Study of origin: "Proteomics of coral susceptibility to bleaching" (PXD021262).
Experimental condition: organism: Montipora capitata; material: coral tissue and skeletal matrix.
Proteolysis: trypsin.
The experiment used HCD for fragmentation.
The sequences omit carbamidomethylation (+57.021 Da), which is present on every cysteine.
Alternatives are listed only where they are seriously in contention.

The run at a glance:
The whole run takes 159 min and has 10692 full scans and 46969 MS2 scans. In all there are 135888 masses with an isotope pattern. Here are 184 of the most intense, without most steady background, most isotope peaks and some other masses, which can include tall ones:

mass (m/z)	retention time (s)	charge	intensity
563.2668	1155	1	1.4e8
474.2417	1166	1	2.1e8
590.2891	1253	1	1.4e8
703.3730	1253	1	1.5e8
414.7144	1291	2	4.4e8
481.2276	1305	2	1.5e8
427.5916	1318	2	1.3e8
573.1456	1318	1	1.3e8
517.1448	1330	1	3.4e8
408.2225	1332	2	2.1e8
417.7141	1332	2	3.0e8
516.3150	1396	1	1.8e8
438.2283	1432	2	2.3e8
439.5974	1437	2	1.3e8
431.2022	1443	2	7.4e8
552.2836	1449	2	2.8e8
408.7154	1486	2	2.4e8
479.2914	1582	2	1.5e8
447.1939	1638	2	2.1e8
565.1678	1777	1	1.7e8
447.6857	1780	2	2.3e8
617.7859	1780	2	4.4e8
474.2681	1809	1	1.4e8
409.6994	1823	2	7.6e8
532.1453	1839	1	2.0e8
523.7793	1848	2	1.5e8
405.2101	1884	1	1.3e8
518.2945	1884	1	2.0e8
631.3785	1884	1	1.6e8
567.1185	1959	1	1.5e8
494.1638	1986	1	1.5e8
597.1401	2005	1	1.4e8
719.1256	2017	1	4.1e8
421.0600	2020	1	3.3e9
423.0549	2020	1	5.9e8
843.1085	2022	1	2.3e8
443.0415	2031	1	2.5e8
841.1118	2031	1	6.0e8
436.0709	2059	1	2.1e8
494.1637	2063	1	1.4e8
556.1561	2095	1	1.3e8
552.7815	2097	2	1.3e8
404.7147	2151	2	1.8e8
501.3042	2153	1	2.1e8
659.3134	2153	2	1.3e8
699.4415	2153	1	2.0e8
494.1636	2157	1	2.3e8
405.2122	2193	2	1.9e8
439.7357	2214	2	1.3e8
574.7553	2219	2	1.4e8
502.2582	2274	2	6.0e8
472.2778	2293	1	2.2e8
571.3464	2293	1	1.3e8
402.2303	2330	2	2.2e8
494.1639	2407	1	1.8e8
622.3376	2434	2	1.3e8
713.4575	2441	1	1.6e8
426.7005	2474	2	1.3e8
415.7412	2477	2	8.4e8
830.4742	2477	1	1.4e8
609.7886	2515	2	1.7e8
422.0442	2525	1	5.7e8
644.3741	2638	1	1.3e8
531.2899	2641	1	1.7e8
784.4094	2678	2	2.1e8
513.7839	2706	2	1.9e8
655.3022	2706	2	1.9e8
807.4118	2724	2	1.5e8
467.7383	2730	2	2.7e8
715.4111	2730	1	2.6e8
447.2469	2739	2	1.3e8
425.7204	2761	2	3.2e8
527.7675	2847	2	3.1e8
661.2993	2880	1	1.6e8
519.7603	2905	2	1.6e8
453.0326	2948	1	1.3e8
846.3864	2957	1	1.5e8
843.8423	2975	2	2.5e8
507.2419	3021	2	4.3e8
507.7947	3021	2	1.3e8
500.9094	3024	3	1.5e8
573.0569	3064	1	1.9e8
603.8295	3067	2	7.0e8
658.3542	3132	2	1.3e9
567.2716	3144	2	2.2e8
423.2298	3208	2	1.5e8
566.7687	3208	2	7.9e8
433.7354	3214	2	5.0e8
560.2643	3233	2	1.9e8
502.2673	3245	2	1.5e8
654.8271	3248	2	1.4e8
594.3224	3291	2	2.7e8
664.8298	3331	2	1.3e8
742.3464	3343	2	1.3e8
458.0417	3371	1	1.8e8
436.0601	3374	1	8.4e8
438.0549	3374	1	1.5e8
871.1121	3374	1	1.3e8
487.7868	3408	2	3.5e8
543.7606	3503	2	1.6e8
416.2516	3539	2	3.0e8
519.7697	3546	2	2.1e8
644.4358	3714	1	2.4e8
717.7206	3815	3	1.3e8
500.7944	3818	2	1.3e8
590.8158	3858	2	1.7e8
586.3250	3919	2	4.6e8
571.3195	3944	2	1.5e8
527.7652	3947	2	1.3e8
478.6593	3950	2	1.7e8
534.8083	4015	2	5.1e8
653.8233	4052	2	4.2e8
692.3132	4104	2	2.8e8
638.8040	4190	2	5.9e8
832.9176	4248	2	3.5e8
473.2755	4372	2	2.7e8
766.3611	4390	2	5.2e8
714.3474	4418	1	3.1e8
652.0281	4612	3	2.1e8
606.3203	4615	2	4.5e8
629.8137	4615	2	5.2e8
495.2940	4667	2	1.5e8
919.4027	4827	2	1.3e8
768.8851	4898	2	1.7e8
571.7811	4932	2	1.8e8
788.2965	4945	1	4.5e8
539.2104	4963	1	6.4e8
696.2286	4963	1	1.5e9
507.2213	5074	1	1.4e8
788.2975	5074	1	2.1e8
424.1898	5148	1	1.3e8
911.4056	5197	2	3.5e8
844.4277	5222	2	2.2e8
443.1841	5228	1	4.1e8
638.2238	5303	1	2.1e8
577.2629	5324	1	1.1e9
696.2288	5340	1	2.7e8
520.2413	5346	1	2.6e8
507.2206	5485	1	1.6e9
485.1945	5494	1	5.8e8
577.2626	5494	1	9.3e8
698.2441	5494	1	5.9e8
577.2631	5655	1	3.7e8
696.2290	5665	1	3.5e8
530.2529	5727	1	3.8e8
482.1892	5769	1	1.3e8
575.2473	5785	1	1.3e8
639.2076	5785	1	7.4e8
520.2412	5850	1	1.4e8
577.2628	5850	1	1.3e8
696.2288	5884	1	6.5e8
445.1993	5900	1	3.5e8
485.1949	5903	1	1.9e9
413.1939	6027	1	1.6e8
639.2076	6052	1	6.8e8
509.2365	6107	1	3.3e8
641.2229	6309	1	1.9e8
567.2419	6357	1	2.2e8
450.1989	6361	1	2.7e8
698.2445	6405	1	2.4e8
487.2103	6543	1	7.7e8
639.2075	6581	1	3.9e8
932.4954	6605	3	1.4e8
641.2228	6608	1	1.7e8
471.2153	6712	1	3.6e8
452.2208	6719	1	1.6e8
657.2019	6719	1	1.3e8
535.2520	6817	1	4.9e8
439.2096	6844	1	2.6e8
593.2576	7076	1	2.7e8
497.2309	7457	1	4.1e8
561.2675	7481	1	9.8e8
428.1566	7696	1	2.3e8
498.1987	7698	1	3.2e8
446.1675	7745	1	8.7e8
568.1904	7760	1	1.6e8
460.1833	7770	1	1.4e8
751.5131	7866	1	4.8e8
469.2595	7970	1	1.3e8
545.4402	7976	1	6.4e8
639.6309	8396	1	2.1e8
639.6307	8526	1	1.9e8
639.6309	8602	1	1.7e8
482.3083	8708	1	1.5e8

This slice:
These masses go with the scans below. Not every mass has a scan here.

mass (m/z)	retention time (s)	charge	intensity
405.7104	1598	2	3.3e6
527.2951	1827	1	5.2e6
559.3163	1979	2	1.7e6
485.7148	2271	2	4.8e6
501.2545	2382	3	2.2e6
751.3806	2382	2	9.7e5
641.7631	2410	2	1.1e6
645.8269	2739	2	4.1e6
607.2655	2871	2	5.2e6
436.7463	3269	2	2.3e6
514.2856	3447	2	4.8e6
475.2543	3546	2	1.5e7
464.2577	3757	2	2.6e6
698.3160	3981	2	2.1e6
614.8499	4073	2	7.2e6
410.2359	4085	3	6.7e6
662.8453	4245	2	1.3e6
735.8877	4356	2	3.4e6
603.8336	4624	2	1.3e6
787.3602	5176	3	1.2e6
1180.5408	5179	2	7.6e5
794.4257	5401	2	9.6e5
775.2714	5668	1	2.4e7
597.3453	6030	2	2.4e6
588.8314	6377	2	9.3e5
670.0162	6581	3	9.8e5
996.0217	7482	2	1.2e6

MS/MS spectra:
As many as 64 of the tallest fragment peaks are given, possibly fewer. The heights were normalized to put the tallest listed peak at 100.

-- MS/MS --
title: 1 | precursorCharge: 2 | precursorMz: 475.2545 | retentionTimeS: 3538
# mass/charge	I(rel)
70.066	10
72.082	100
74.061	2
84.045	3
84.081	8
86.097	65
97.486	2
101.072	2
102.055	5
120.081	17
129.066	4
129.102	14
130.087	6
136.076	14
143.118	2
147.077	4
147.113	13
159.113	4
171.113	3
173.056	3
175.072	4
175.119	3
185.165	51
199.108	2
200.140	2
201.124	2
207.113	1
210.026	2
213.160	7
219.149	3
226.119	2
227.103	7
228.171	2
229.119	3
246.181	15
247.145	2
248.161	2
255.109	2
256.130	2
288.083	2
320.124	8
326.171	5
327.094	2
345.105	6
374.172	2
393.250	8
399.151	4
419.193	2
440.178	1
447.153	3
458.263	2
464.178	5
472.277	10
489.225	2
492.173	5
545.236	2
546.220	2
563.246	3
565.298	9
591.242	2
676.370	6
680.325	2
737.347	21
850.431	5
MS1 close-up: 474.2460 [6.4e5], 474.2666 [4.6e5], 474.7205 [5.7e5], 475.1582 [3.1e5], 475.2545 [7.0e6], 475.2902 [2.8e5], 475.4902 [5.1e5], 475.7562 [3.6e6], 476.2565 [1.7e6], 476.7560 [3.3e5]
Peptide call: VLGDGDFVK (very high)
Assigned peaks:
- 72.082: imm V
- 84.081: imm K-NH3
- 86.097: imm L/I
- 120.081: imm F
- 129.102: y1-H2O
- 130.087: y1-NH3
- 143.118: internal LG-CO
- 147.113: y1
- 171.113: internal LG
- 173.056: internal GD
- 185.165: a2
- 213.160: b2
- 219.149: internal FV-CO
- 228.171: y2-H2O
- 246.181: y2
- 247.145: internal FV
- 288.083: internal DGD
- 320.124: internal GDF
- 345.105: internal GDGD
- 393.250: y3
- 419.193: internal GDFV
- 565.298: y5
- 680.325: y6
- 737.347: y7
- 850.431: y8

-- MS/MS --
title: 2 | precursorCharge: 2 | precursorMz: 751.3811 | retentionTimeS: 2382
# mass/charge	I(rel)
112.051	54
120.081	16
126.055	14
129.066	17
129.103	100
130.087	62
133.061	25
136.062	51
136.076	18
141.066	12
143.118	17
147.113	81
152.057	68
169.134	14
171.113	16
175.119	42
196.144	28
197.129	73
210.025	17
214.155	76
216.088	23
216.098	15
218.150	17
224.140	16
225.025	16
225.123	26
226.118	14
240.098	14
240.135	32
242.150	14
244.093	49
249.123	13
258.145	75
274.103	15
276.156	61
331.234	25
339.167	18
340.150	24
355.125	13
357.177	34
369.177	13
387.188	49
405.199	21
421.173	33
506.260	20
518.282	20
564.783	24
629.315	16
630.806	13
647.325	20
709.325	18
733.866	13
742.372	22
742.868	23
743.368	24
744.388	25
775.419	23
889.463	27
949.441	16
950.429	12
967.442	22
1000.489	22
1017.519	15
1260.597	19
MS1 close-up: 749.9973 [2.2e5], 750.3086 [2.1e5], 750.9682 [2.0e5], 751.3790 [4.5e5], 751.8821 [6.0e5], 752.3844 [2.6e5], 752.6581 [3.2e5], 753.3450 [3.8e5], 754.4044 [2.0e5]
Peptide call: QLDQQNKELEEK (very high)
Assigned peaks:
- 129.103: y1-H2O
- 130.087: y1-NH3
- 147.113: y1
- 214.155: a2
- 216.098: internal DQ-CO
- 224.140: b2-H2O
- 225.123: b2-NH3
- 242.150: b2
- 244.093: internal DQ
- 258.145: y2-H2O
- 276.156: y2
- 339.167: b3-H2O
- 340.150: b3-NH3
- 357.177: b3
- 387.188: y3-H2O
- 405.199: y3
- 518.282: y4
- 564.783: y9-NH3++
- 629.315: y5-H2O
- 630.806: y10++
- 647.325: y5
- 709.325: b6-H2O
- 742.372: parent-H2O++
- 742.868: parent-NH3++
- 743.368: parent-NH3++ 13C
- 775.419: y6
- 889.463: y7
- 967.442: b8-NH3
- 1000.489: y8-NH3
- 1017.519: y8
- 1260.597: y10

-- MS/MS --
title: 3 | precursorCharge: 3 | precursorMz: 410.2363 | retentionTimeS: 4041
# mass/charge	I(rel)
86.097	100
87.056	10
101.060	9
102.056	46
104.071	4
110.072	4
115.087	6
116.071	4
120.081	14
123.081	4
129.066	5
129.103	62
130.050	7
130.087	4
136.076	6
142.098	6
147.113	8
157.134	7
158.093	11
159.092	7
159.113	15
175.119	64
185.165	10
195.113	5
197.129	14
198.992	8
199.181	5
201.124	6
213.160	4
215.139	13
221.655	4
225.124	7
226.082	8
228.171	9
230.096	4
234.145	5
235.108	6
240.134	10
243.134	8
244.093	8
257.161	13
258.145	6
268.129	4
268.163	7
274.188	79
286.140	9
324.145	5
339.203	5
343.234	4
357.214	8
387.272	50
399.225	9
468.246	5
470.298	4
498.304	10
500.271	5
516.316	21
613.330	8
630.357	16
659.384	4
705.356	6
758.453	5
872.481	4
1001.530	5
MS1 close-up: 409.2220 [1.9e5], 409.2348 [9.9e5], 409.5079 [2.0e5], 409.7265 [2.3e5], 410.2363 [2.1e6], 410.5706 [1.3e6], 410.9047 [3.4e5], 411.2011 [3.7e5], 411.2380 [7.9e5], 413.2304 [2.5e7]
Peptide call: VKELENELVR (very high)
Assigned peaks:
- 86.097: imm L/I
- 87.056: imm N
- 102.056: imm E
- 158.093: y1-NH3
- 175.119: y1
- 185.165: internal LV-CO
- 213.160: internal LV
- 215.139: internal EL-CO
- 225.124: internal EL-H2O
- 226.082: internal EN-H2O
- 228.171: b2
- 240.134: internal KE-H2O
- 243.134: internal EL
- 244.093: internal EN
- 257.161: y2-NH3
- 258.145: internal KE
- 274.188: y2
- 339.203: b3-H2O
- 357.214: b3
- 387.272: y3
- 470.298: b4
- 498.304: y4-H2O
- 500.271: internal KELE
- 516.316: y4
- 613.330: y5-NH3
- 630.357: y5
- 872.481: y7
- 1001.530: y8

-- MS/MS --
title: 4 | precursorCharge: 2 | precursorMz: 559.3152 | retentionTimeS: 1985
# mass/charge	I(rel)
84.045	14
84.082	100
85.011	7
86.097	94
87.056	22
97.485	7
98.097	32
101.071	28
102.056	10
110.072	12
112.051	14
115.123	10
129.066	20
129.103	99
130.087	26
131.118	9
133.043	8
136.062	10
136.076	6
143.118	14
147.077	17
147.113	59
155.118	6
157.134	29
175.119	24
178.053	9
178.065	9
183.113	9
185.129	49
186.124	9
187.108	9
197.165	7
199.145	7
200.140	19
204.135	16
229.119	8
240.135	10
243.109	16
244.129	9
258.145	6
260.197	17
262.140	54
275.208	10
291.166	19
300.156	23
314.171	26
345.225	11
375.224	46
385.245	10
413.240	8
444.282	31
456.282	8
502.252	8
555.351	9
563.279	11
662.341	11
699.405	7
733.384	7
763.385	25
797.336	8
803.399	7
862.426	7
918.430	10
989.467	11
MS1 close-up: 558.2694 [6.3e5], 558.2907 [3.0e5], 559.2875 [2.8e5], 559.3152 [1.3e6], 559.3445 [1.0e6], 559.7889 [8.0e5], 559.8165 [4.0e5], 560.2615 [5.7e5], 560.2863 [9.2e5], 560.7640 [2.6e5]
Peptide call: K(me)IEAVGSQSGK (high)
Assigned peaks:
- 84.045: imm E-H2O
- 84.082: imm K-NH3
- 86.097: imm L/I
- 101.071: imm Q
- 102.056: imm E
- 115.123: a1
- 129.103: y1-H2O
- 130.087: y1-NH3
- 147.113: y1
- 186.124: y2-H2O
- 187.108: y2-NH3
- 204.135: y2
- 244.129: internal VGS
- 291.166: y3
- 300.156: internal EAV
- 314.171: internal IEA
- 385.245: b3
- 413.240: internal IEAV
- 456.282: b4
- 555.351: b5
- 563.279: y6
- 699.405: b7
- 733.384: y8
- 862.426: y9

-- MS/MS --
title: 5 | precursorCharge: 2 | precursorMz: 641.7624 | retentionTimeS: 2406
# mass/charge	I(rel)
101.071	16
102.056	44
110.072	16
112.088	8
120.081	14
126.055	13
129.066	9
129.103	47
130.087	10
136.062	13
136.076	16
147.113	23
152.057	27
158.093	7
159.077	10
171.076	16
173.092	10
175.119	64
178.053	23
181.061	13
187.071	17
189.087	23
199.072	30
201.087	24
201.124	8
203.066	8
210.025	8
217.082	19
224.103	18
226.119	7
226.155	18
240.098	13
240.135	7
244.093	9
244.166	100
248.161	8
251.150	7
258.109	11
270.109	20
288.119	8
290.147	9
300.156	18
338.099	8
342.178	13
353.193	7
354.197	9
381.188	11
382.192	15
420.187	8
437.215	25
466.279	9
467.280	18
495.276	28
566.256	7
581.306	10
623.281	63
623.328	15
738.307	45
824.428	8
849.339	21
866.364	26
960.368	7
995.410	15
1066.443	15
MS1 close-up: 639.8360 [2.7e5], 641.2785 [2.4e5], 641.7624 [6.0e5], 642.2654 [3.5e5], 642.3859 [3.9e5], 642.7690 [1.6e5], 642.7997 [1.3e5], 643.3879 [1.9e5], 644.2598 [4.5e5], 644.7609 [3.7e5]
Peptide call: ESAEQDGEFDR (very high)
Assigned peaks:
- 101.071: imm Q
- 102.056: a1
- 112.088: imm R-NH3
- 120.081: imm F
- 158.093: y1-NH3
- 175.119: y1
- 189.087: a2
- 199.072: b2-H2O
- 217.082: b2
- 270.109: b3-H2O
- 288.119: b3
- 290.147: y2
- 420.187: y3-NH3
- 437.215: y3
- 566.256: y4
- 623.281: y5
- 738.307: y6
- 849.339: y7-NH3
- 866.364: y7
- 995.410: y8
- 1066.443: y9

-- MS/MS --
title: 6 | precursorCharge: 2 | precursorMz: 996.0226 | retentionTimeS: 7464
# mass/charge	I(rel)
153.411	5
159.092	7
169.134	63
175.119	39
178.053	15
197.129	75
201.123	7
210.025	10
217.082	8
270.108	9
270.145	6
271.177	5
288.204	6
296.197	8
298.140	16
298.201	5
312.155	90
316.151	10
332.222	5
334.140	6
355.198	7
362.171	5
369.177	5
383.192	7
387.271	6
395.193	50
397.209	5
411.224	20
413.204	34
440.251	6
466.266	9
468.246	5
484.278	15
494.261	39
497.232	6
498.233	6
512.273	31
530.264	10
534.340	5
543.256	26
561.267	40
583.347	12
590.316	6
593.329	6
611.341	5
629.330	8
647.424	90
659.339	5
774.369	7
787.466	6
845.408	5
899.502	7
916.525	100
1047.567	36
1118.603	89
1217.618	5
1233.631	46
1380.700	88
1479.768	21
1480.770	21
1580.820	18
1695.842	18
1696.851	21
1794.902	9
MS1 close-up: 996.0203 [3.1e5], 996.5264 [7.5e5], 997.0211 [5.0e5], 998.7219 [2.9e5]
Peptide call: VPVDTVFDAMPGDLFVLR (very high)
Assigned peaks:
- 169.134: a2
- 175.119: y1
- 197.129: b2
- 201.123: internal TV
- 217.082: internal DT
- 270.108: internal PGD
- 271.177: y2-NH3
- 288.204: y2
- 296.197: b3
- 298.140: internal VDT-H2O
- 312.155: internal PVD
- 316.151: internal VDT
- 334.140: internal FDA
- 362.171: internal VFD
- 383.192: internal PGDL
- 387.271: y3
- 411.224: b4
- 413.204: internal PVDT
- 484.278: a5
- 494.261: b5-H2O
- 512.273: b5
- 530.264: internal PGDLF
- 534.340: y4
- 583.347: a6
- 593.329: b6-H2O
- 611.341: b6
- 629.330: internal PGDLFV
- 647.424: y5
- 659.339: internal PVDTVF
- 899.502: y8-NH3
- 916.525: y8
- 1047.567: y9
- 1118.603: y10
- 1233.631: y11
- 1380.700: y12
- 1479.768: y13
- 1480.770: y13 13C
- 1580.820: y14
- 1695.842: y15
- 1696.851: y15 13C
- 1794.902: y16

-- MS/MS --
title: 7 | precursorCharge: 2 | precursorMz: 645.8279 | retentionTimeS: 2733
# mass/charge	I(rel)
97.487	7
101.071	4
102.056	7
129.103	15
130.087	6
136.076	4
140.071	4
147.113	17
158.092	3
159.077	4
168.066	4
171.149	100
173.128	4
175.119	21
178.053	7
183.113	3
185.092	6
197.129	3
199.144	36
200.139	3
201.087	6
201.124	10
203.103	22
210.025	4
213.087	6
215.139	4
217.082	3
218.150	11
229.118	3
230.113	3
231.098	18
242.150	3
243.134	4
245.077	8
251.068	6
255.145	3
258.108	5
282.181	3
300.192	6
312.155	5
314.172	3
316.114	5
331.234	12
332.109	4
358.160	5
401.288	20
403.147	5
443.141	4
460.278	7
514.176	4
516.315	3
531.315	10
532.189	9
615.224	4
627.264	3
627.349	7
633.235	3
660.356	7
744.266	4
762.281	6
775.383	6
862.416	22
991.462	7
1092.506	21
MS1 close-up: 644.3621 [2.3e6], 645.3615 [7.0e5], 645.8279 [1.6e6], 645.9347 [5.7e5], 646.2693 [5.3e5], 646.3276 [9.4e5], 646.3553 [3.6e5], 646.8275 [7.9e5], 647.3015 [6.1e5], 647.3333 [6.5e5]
Peptide call: no peptide assigned

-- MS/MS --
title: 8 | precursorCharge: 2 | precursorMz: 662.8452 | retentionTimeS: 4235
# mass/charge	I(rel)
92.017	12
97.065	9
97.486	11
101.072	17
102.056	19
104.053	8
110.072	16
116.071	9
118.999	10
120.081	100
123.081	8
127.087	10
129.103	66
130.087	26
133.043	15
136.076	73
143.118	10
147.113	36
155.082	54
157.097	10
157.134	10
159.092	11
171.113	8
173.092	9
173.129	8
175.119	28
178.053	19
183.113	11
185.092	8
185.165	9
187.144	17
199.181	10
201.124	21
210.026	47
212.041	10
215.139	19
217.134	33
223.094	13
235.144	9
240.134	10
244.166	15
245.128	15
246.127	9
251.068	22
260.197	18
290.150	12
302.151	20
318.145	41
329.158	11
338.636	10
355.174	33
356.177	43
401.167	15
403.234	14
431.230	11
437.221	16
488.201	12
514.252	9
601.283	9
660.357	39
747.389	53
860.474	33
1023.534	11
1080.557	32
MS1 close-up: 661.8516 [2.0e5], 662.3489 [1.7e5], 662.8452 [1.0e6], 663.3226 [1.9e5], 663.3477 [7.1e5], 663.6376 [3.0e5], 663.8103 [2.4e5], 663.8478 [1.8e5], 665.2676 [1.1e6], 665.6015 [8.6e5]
Peptide call: FPGYISPSSEIK (high)
Assigned peaks:
- 102.056: imm E
- 120.081: imm F
- 129.103: y1-H2O
- 130.087: y1-NH3
- 136.076: imm Y
- 147.113: y1
- 217.134: a2
- 245.128: b2
- 260.197: y2
- 302.151: b3
- 318.145: internal PGY
- 401.167: internal PSSE
- 431.230: internal PGYI
- 514.252: internal PSSEI
- 660.357: y6
- 747.389: y7
- 860.474: y8
- 1023.534: y9
- 1080.557: y10

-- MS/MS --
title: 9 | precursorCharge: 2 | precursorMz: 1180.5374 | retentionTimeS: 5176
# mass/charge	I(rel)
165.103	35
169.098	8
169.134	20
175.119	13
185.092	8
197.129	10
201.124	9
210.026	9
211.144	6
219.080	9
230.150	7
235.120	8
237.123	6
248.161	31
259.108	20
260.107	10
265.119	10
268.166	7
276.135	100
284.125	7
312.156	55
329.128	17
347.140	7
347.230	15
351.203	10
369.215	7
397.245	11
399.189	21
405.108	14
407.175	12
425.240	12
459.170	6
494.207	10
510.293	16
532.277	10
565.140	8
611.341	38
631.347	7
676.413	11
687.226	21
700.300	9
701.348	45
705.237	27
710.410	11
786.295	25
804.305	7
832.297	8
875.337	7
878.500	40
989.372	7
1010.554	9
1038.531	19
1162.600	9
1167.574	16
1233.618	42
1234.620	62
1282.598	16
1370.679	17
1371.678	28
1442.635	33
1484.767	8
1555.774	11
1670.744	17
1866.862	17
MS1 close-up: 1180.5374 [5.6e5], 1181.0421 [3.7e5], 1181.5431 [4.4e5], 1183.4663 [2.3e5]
Peptide call: FQMSPVDICDECPAVTYVTK (very high)
Assigned peaks:
- 230.150: y2-H2O
- 248.161: y2
- 259.108: b2-NH3
- 268.166: internal PAV
- 276.135: b2
- 312.156: internal PVD
- 329.128: internal CPA
- 347.140: internal QMS
- 347.230: y3
- 369.215: internal PAVT
- 399.189: internal SPVD
- 405.108: internal CDE
- 407.175: b3
- 425.240: internal PVDI
- 494.207: b4
- 510.293: y4
- 532.277: internal PAVTY
- 565.140: internal CDEC
- 611.341: y5
- 631.347: internal PAVTYV
- 700.300: internal PVDICD
- 710.410: y6
- 878.500: y8
- 1038.531: y9
- 1167.574: y10
- 1282.598: y11
- 1442.635: y12
- 1670.744: y14
- 1866.862: y16

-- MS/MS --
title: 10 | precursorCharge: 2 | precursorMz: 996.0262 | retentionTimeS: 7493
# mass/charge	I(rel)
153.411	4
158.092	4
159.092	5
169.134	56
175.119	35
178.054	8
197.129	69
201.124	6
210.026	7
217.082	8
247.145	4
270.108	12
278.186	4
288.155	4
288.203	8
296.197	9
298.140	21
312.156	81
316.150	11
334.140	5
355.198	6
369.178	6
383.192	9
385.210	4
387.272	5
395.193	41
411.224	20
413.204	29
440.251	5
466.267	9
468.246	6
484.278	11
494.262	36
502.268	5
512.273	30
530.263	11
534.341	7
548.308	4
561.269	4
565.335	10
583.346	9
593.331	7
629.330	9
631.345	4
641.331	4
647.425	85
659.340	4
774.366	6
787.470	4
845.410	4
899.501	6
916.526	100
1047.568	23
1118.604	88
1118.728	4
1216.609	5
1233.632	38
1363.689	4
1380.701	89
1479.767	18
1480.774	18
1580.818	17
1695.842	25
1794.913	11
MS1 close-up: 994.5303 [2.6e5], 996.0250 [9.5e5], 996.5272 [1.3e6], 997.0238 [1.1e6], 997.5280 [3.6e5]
The same precursor as scan 6 and at about the same time. Shared peaks include scan 6's y9, y10, y11, y12, y13, y14, y15 and y16.
Peptide call: VPVDTVFDAMPGDLFVLR (very high)
Assigned peaks:
- 158.092: y1-NH3
- 169.134: a2
- 175.119: y1
- 197.129: b2
- 201.124: internal TV
- 217.082: internal DT
- 247.145: internal VF
- 270.108: internal PGD
- 278.186: b3-H2O
- 288.203: y2
- 296.197: b3
- 298.140: internal VDT-H2O
- 312.156: internal PVD
- 316.150: internal VDT
- 334.140: internal FDA
- 383.192: internal PGDL
- 387.272: y3
- 411.224: b4
- 413.204: internal PVDT
- 484.278: a5
- 494.262: b5-H2O
- 512.273: b5
- 530.263: internal PGDLF
- 534.341: y4
- 593.331: b6-H2O
- 629.330: internal PGDLFV
- 647.425: y5
- 659.340: internal PVDTVF
- 899.501: y8-NH3
- 916.526: y8
- 1047.568: y9
- 1118.604: y10
- 1216.609: y11-NH3
- 1233.632: y11
- 1380.701: y12
- 1479.767: y13
- 1480.774: y13 13C
- 1580.818: y14
- 1695.842: y15
- 1794.913: y16

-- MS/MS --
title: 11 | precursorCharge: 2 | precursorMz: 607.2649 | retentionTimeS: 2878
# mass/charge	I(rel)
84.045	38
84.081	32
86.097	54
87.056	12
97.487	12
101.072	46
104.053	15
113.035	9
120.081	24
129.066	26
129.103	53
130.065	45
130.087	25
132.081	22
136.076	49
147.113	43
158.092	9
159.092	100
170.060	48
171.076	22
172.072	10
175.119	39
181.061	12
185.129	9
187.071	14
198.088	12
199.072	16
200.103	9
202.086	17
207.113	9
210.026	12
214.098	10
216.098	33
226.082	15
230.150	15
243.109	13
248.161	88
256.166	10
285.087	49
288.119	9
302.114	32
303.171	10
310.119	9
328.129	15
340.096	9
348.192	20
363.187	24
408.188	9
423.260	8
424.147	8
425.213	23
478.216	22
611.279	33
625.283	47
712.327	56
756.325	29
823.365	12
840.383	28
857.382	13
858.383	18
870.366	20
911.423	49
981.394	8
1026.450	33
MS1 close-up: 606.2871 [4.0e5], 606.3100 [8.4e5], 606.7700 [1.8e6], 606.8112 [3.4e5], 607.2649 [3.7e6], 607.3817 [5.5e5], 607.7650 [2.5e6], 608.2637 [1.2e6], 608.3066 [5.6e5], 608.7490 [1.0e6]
Peptide call: TNQNMFDDTK (very high)
Assigned peaks:
- 84.045: imm Q-NH3
- 84.081: imm K-NH3
- 87.056: imm N
- 101.072: imm Q
- 104.053: imm M
- 120.081: imm F
- 129.103: y1-H2O
- 130.087: y1-NH3
- 147.113: y1
- 198.088: b2-H2O
- 199.072: b2-NH3
- 216.098: b2
- 230.150: y2-H2O
- 248.161: y2
- 363.187: y3
- 478.216: y4
- 625.283: y5
- 756.325: y6
- 870.366: y7
- 981.394: y8-NH3

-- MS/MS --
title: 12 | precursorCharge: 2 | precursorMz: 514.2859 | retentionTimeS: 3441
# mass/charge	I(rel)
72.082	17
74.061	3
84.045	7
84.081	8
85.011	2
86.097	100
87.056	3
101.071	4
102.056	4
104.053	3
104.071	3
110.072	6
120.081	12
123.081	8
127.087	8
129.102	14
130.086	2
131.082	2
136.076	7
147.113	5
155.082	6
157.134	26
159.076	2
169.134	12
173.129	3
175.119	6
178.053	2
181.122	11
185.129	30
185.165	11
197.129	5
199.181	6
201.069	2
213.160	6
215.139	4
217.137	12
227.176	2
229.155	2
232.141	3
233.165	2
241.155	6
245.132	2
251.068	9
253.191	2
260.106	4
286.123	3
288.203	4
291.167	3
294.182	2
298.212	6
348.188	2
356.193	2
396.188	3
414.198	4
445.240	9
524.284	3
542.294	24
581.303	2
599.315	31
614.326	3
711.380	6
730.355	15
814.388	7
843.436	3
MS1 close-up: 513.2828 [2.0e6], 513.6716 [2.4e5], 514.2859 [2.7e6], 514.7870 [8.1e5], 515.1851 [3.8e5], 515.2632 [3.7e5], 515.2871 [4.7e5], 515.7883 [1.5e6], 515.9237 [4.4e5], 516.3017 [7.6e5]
Peptide call: ALIMGPPGSGK (very high)
Assigned peaks:
- 84.081: imm K-NH3
- 86.097: imm L/I
- 104.053: imm M
- 127.087: internal GP-CO
- 129.102: y1-H2O
- 130.086: y1-NH3
- 147.113: y1
- 155.082: internal GP
- 157.134: a2
- 185.129: b2
- 199.181: internal LI-CO
- 217.137: internal IM-CO
- 227.176: internal LI
- 245.132: internal IM
- 286.123: internal MGP
- 291.167: y3
- 298.212: b3
- 348.188: y4
- 396.188: internal PPGSG
- 445.240: y5
- 524.284: y6-H2O
- 542.294: y6
- 581.303: y7-H2O
- 599.315: y7
- 730.355: y8
- 843.436: y9

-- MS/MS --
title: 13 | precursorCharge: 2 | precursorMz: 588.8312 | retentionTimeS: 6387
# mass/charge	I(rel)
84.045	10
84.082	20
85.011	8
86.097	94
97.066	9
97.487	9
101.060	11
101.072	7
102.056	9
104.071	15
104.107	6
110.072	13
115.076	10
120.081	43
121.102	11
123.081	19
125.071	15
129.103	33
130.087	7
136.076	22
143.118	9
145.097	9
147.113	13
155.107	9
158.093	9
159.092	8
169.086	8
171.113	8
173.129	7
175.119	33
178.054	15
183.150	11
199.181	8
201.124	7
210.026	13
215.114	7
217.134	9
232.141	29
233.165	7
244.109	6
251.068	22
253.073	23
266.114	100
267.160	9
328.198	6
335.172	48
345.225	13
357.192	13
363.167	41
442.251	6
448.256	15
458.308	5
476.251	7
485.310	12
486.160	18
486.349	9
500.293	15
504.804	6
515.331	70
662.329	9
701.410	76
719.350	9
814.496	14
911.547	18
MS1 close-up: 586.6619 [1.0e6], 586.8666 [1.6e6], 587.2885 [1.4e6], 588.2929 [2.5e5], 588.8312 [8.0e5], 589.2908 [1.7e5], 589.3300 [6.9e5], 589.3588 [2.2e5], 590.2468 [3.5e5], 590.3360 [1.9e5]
Peptide call: (pyro)-QGPPLWGLIGR (very high)
Assigned peaks:
- 84.045: a1
- 86.097: imm L/I
- 101.072: imm Q
- 143.118: internal GL-CO
- 158.093: y1-NH3
- 159.092: imm W
- 171.113: internal GL
- 175.119: y1
- 215.114: y2-NH3
- 232.141: y2
- 244.109: internal WG
- 266.114: b3
- 328.198: y3-NH3
- 335.172: a4
- 345.225: y3
- 357.192: internal LWG
- 363.167: b4
- 448.256: a5
- 458.308: y4
- 476.251: b5
- 504.804: y9++
- 515.331: y5
- 662.329: b6
- 701.410: y6
- 719.350: b7
- 814.496: y7
- 911.547: y8

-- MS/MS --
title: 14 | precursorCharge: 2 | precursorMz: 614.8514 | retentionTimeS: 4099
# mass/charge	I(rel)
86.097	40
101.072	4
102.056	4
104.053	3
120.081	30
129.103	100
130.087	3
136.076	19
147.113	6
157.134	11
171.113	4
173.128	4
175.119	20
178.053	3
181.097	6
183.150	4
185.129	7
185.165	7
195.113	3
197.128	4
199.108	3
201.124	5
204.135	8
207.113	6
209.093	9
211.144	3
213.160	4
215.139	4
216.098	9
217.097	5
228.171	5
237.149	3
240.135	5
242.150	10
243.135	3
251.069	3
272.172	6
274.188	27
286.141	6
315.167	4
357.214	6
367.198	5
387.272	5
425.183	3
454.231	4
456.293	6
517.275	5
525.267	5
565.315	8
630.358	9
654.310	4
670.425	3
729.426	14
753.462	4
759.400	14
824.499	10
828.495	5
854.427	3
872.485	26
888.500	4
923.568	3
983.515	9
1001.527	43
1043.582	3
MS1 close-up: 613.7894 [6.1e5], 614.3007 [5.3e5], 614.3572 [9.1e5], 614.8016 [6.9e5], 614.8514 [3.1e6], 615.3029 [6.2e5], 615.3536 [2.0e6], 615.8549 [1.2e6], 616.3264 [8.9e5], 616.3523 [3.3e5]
Same neutral mass as scan 3, in a different charge state. The peaks in common include scan 3's b2, b3, y1, y2, y3, y5, y7 and y8.
Peptide call: VKELENELVR (very high)
Assigned peaks:
- 86.097: imm L/I
- 102.056: imm E
- 175.119: y1
- 211.144: b2-NH3
- 228.171: b2
- 274.188: y2
- 357.214: b3
- 387.272: y3
- 565.315: y9++
- 630.358: y5
- 759.400: y6
- 872.485: y7
- 983.515: y8-H2O
- 1001.527: y8

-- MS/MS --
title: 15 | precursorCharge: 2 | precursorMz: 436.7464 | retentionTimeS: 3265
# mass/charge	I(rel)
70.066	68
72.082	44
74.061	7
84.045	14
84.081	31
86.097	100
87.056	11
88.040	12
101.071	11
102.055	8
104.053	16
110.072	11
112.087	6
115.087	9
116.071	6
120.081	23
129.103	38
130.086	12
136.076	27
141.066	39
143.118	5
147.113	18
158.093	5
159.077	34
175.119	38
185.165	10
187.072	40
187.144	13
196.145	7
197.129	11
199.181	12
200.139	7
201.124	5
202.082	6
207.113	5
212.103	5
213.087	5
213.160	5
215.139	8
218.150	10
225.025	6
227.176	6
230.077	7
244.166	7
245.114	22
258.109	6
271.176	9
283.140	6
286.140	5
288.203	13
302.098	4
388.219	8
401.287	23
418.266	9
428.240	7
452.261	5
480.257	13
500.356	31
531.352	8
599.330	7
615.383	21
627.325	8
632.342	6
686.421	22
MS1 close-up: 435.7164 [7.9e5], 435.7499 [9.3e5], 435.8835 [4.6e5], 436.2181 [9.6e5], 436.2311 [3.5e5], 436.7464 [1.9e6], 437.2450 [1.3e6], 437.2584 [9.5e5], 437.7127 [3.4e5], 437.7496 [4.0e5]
Peptide call: ADADVILR (very high)
Assigned peaks:
- 72.082: imm V
- 86.097: imm L/I
- 88.040: imm D
- 112.087: imm R-NH3
- 158.093: y1-NH3
- 159.077: a2
- 175.119: y1
- 187.072: b2
- 258.109: b3
- 271.176: y2-NH3
- 286.140: internal ADV
- 288.203: y2
- 302.098: internal DAD
- 401.287: y3
- 500.356: y4
- 615.383: y5
- 686.421: y6

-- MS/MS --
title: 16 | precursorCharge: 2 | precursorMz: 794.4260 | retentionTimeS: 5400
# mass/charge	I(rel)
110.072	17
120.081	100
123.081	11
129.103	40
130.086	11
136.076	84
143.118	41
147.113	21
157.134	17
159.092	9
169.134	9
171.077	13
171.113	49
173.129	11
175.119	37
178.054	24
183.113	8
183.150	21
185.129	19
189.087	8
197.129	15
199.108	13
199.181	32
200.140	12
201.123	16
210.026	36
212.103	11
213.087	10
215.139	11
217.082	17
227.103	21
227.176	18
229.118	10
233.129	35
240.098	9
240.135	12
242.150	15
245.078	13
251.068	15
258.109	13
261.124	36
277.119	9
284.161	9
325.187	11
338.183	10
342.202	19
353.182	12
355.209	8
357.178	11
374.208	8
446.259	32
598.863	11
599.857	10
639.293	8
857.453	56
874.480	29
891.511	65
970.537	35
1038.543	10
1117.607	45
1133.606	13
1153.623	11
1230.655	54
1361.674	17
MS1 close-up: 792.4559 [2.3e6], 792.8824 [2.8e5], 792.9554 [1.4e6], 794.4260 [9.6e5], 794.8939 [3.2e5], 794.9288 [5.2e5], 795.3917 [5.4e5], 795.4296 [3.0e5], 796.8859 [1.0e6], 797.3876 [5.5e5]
Peptide call: VAADPYIGTLTFYR with an M+1 precursor (high)
Assigned peaks:
- 120.081: imm F
- 136.076: imm Y
- 143.118: a2
- 171.113: b2
- 175.119: y1
- 242.150: b3
- 258.109: internal AAD
- 338.183: y2
- 357.178: b4
- 374.208: internal PYI
- 857.453: y7
- 970.537: y8
- 1133.606: y9
- 1230.655: y10

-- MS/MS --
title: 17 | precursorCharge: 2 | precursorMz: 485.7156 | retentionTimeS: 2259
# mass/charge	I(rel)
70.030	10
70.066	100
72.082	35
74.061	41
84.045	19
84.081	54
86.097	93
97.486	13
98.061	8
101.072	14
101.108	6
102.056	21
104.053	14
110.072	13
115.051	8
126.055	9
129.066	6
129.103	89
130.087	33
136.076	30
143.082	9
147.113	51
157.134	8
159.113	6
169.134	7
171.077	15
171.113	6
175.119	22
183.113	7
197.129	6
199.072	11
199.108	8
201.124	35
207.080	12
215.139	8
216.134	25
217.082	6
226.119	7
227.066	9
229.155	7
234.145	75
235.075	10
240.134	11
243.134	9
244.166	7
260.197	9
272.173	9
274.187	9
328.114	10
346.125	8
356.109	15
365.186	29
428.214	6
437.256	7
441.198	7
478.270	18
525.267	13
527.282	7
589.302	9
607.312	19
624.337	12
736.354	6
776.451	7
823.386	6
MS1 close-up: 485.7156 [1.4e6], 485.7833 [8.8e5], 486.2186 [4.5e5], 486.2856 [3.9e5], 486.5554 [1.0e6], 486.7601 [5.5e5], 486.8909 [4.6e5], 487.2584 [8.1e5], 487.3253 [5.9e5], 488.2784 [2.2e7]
Peptide call: M(ox)SEELMSK (very high)
Assigned peaks:
- 84.045: imm E-H2O
- 84.081: imm K-NH3
- 86.097: imm L/I
- 101.108: imm K
- 102.056: imm E
- 104.053: imm M
- 129.103: y1-H2O
- 130.087: y1-NH3
- 147.113: y1
- 171.077: b2-CH4SO
- 207.080: a2
- 216.134: y2-H2O
- 234.145: y2
- 235.075: b2
- 328.114: internal SEE-H2O
- 346.125: internal SEE
- 365.186: y3
- 478.270: y4
- 589.302: y5-H2O
- 607.312: y5
- 736.354: y6
- 823.386: y7

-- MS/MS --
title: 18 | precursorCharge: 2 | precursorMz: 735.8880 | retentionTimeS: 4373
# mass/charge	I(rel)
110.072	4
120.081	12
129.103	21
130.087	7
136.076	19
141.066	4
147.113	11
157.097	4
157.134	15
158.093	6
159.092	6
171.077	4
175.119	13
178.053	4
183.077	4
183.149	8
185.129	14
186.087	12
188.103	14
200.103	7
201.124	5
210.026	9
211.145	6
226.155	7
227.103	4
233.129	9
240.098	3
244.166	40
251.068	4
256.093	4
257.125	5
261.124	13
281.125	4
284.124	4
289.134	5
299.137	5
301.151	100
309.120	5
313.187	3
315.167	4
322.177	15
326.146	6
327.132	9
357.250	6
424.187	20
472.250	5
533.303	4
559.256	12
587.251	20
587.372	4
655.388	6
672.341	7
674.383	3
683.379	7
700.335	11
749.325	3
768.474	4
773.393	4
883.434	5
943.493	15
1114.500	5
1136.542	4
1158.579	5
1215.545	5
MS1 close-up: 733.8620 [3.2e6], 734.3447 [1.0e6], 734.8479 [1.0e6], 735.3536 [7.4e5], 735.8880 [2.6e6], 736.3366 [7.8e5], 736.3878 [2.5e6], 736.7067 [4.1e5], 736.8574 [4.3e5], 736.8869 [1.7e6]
Peptide call: LAQGSAPYYYLPK (very high)
Assigned peaks:
- 129.103: y1-H2O
- 130.087: y1-NH3
- 136.076: imm Y
- 147.113: y1
- 157.134: a2
- 185.129: b2
- 226.155: y2-H2O
- 244.166: y2
- 257.125: internal AQG
- 313.187: b3
- 357.250: y3
- 424.187: internal PYY
- 472.250: y7++
- 587.251: internal PYYY
- 683.379: y5
- 700.335: internal PYYYL
- 943.493: y7
- 1158.579: y10

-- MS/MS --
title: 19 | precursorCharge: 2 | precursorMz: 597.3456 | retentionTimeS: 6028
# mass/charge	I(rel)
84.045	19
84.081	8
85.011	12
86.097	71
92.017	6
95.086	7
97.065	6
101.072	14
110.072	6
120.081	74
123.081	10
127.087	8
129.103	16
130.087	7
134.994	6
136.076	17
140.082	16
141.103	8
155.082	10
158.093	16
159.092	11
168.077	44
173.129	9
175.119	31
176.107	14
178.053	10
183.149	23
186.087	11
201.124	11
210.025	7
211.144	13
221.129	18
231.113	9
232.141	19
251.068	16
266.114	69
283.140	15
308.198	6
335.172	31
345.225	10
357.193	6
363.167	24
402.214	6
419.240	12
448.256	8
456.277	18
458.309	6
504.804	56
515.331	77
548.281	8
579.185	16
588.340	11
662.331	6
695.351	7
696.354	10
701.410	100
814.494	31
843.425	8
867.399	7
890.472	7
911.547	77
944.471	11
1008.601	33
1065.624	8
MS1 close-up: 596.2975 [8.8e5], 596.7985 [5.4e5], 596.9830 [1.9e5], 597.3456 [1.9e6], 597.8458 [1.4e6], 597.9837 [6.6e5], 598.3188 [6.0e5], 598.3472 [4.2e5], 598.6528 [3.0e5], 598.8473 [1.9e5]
Relative to scan 13, this peptide measures about 17.03 Da heavier. Shared peaks include that scan's y2, y3, y4, y5, y6, y7, y8 and y9++. Moved by the same mass: that scan's b3 to 283.140.
Peptide call: QGPPLWGLIGR (very high)
Assigned peaks:
- 84.045: imm Q-NH3
- 86.097: imm L/I
- 101.072: a1
- 127.087: internal GP-CO
- 155.082: internal GP
- 158.093: a2
- 159.092: imm W
- 168.077: b2-H2O
- 175.119: y1
- 183.149: internal PL-CO
- 186.087: b2
- 211.144: internal PL
- 232.141: y2
- 266.114: b3-NH3
- 283.140: b3
- 308.198: internal PPL
- 345.225: y3
- 357.193: internal LWG
- 363.167: b4-NH3
- 456.277: y8++
- 458.309: y4
- 504.804: y9++
- 515.331: y5
- 588.340: parent-H2O++
- 662.331: b6-NH3
- 701.410: y6
- 814.494: y7
- 911.547: y8
- 1008.601: y9
- 1065.624: y10

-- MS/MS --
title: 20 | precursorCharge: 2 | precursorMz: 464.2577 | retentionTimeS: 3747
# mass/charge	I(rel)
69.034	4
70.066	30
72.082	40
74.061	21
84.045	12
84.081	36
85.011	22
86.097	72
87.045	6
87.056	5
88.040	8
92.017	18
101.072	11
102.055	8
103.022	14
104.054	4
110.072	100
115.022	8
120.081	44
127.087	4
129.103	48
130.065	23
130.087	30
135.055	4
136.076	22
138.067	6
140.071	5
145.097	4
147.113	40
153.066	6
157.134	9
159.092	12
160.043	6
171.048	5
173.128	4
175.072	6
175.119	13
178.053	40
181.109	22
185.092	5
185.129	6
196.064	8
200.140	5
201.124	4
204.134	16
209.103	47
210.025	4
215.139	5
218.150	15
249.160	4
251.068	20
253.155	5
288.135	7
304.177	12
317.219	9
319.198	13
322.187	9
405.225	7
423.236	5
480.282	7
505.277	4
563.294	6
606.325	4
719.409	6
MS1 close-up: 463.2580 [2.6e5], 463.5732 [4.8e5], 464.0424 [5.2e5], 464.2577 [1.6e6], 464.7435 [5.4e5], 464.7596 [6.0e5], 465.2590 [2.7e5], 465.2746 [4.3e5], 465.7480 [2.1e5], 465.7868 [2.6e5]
Peptide call: HAITWTAK (very high)
Assigned peaks:
- 74.061: imm T
- 84.081: imm K-NH3
- 86.097: imm L/I
- 110.072: imm H
- 129.103: y1-H2O
- 130.087: y1-NH3
- 147.113: y1
- 159.092: imm W
- 181.109: a2
- 200.140: y2-H2O
- 201.124: y2-NH3
- 209.103: b2
- 218.150: y2
- 304.177: b3-H2O
- 319.198: y3
- 322.187: b3
- 405.225: b4-H2O
- 423.236: b4
- 505.277: y4
- 606.325: y5
- 719.409: y6

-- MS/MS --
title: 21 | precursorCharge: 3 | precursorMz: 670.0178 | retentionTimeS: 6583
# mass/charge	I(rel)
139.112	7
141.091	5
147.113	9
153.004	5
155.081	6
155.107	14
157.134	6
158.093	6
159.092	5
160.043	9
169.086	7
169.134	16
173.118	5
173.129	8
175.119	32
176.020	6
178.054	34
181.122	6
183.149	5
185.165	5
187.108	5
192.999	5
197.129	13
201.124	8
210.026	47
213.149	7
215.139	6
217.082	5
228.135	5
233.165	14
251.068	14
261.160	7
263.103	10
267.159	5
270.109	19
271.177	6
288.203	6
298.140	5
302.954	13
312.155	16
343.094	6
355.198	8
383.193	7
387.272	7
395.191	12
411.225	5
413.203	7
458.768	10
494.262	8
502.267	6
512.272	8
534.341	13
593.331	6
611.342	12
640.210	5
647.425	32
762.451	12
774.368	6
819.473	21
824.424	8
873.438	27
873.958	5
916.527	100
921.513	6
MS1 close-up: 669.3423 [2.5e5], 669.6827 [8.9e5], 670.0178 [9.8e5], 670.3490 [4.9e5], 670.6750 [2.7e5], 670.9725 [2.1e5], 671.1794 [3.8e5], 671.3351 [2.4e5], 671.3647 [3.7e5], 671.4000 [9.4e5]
Peptide call: VPVDTVFDAM(ox)PGDLFVLR with an M+1 precursor (high); else APLETVFDAM(ox)PGDIFVLR with an M+1 precursor (very low)
More than one peptide fits the precursor and some of the fragments.
Assigned peaks for the leading candidate:
- 155.081: internal PG
- 158.093: y1-NH3
- 169.134: a2
- 173.129: internal TV-CO
- 175.119: y1
- 197.129: b2
- 201.124: internal TV
- 217.082: internal DT
- 233.165: internal LF-CO
- 261.160: internal LF
- 263.103: internal FD
- 270.109: internal PGD
- 271.177: y2-NH3
- 288.203: y2
- 312.155: internal PVD
- 383.193: internal PGDL
- 387.272: y3
- 411.225: b4
- 413.203: internal PVDT
- 458.768: y8++
- 494.262: b5-H2O
- 512.272: b5
- 534.341: y4
- 593.331: b6-H2O
- 611.342: b6
- 647.425: y5
- 762.451: y6
- 819.473: y7
- 873.438: b8
- 916.527: y8

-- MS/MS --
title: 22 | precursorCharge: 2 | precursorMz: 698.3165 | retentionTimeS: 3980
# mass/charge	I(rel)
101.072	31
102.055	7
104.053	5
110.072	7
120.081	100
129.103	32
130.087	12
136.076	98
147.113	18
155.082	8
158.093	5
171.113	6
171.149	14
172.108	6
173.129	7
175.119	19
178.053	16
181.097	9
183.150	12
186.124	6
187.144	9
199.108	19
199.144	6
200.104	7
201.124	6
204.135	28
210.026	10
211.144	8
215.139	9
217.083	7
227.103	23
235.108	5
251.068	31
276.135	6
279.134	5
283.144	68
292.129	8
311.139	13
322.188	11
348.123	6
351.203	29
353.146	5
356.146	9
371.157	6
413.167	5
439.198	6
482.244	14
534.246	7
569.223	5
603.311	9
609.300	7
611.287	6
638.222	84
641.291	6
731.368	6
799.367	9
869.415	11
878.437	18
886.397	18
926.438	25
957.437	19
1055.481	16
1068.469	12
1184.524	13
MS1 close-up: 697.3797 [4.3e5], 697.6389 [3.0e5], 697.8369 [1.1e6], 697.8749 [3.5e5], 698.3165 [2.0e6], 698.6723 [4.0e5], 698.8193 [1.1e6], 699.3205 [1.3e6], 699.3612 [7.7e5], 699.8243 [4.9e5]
Peptide call: FYQASTSEMFGK (very high)
Assigned peaks:
- 101.072: imm Q
- 102.055: imm E
- 104.053: imm M
- 120.081: imm F
- 129.103: y1-H2O
- 130.087: y1-NH3
- 136.076: imm Y
- 147.113: y1
- 172.108: internal QA-CO
- 186.124: y2-H2O
- 200.104: internal QA
- 204.135: y2
- 217.083: internal SE
- 283.144: a2
- 292.129: internal YQ
- 311.139: b2
- 348.123: internal SEM
- 351.203: y3
- 439.198: b3
- 482.244: y4
- 534.246: y10-H2O++
- 611.287: y5
- 799.367: y7
- 886.397: y8
- 957.437: y9
- 1068.469: y10-NH3

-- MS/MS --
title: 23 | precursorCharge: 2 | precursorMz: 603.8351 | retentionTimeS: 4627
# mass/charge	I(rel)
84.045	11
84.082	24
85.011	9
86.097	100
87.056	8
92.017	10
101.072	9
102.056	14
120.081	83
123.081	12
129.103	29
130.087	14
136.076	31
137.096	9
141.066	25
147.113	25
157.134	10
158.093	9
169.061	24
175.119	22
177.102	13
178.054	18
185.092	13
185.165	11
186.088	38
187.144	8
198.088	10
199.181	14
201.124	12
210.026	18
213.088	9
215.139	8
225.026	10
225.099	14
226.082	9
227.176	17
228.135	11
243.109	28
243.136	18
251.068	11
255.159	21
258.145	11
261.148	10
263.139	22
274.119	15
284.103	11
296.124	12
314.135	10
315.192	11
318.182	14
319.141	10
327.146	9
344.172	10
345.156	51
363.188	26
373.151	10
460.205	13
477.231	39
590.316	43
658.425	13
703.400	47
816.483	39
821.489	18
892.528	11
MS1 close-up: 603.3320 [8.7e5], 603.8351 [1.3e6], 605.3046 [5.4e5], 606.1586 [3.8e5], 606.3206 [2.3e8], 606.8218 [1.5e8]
Peptide call: ANGFLLLNSEK with an M+1 precursor (very high)
Assigned peaks:
- 84.045: imm E-H2O
- 84.082: imm K-NH3
- 86.097: imm L/I
- 87.056: imm N
- 102.056: imm E
- 120.081: imm F
- 129.103: y1-H2O
- 130.087: y1-NH3
- 147.113: y1
- 158.093: a2
- 169.061: b2-NH3
- 186.088: b2
- 199.181: internal LL-CO
- 225.099: b3-H2O
- 226.082: b3-NH3
- 227.176: internal LL
- 228.135: internal LN
- 243.109: b3
- 258.145: y2-H2O
- 318.182: internal GFL
- 319.141: internal NGF
- 363.188: y3
- 373.151: b4-NH3
- 460.205: y4-NH3
- 477.231: y4
- 590.316: y5
- 703.400: y6
- 816.483: y7

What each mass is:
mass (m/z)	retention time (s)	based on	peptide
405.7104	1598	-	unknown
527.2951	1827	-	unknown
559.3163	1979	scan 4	K(me)IEAVGSQSGK
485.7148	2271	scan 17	M(ox)SEELMSK
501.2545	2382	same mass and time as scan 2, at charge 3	QLDQQNKELEEK
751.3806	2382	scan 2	QLDQQNKELEEK
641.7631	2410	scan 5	ESAEQDGEFDR
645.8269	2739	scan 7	unknown
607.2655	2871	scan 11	TNQNMFDDTK
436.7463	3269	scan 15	ADADVILR
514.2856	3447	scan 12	ALIMGPPGSGK
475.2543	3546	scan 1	VLGDGDFVK
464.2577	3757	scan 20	HAITWTAK
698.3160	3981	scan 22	FYQASTSEMFGK
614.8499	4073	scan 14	VKELENELVR
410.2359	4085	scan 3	VKELENELVR
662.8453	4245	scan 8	FPGYISPSSEIK
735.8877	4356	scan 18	LAQGSAPYYYLPK
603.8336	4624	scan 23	ANGFLLLNSEK with an M+1 precursor
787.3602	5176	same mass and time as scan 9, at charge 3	FQMSPVDICDECPAVTYVTK
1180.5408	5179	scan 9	FQMSPVDICDECPAVTYVTK
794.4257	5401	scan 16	VAADPYIGTLTFYR with an M+1 precursor
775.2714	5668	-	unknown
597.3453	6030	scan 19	QGPPLWGLIGR
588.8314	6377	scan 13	(pyro)-QGPPLWGLIGR
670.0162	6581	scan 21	VPVDTVFDAM(ox)PGDLFVLR with an M+1 precursor
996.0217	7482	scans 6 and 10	VPVDTVFDAMPGDLFVLR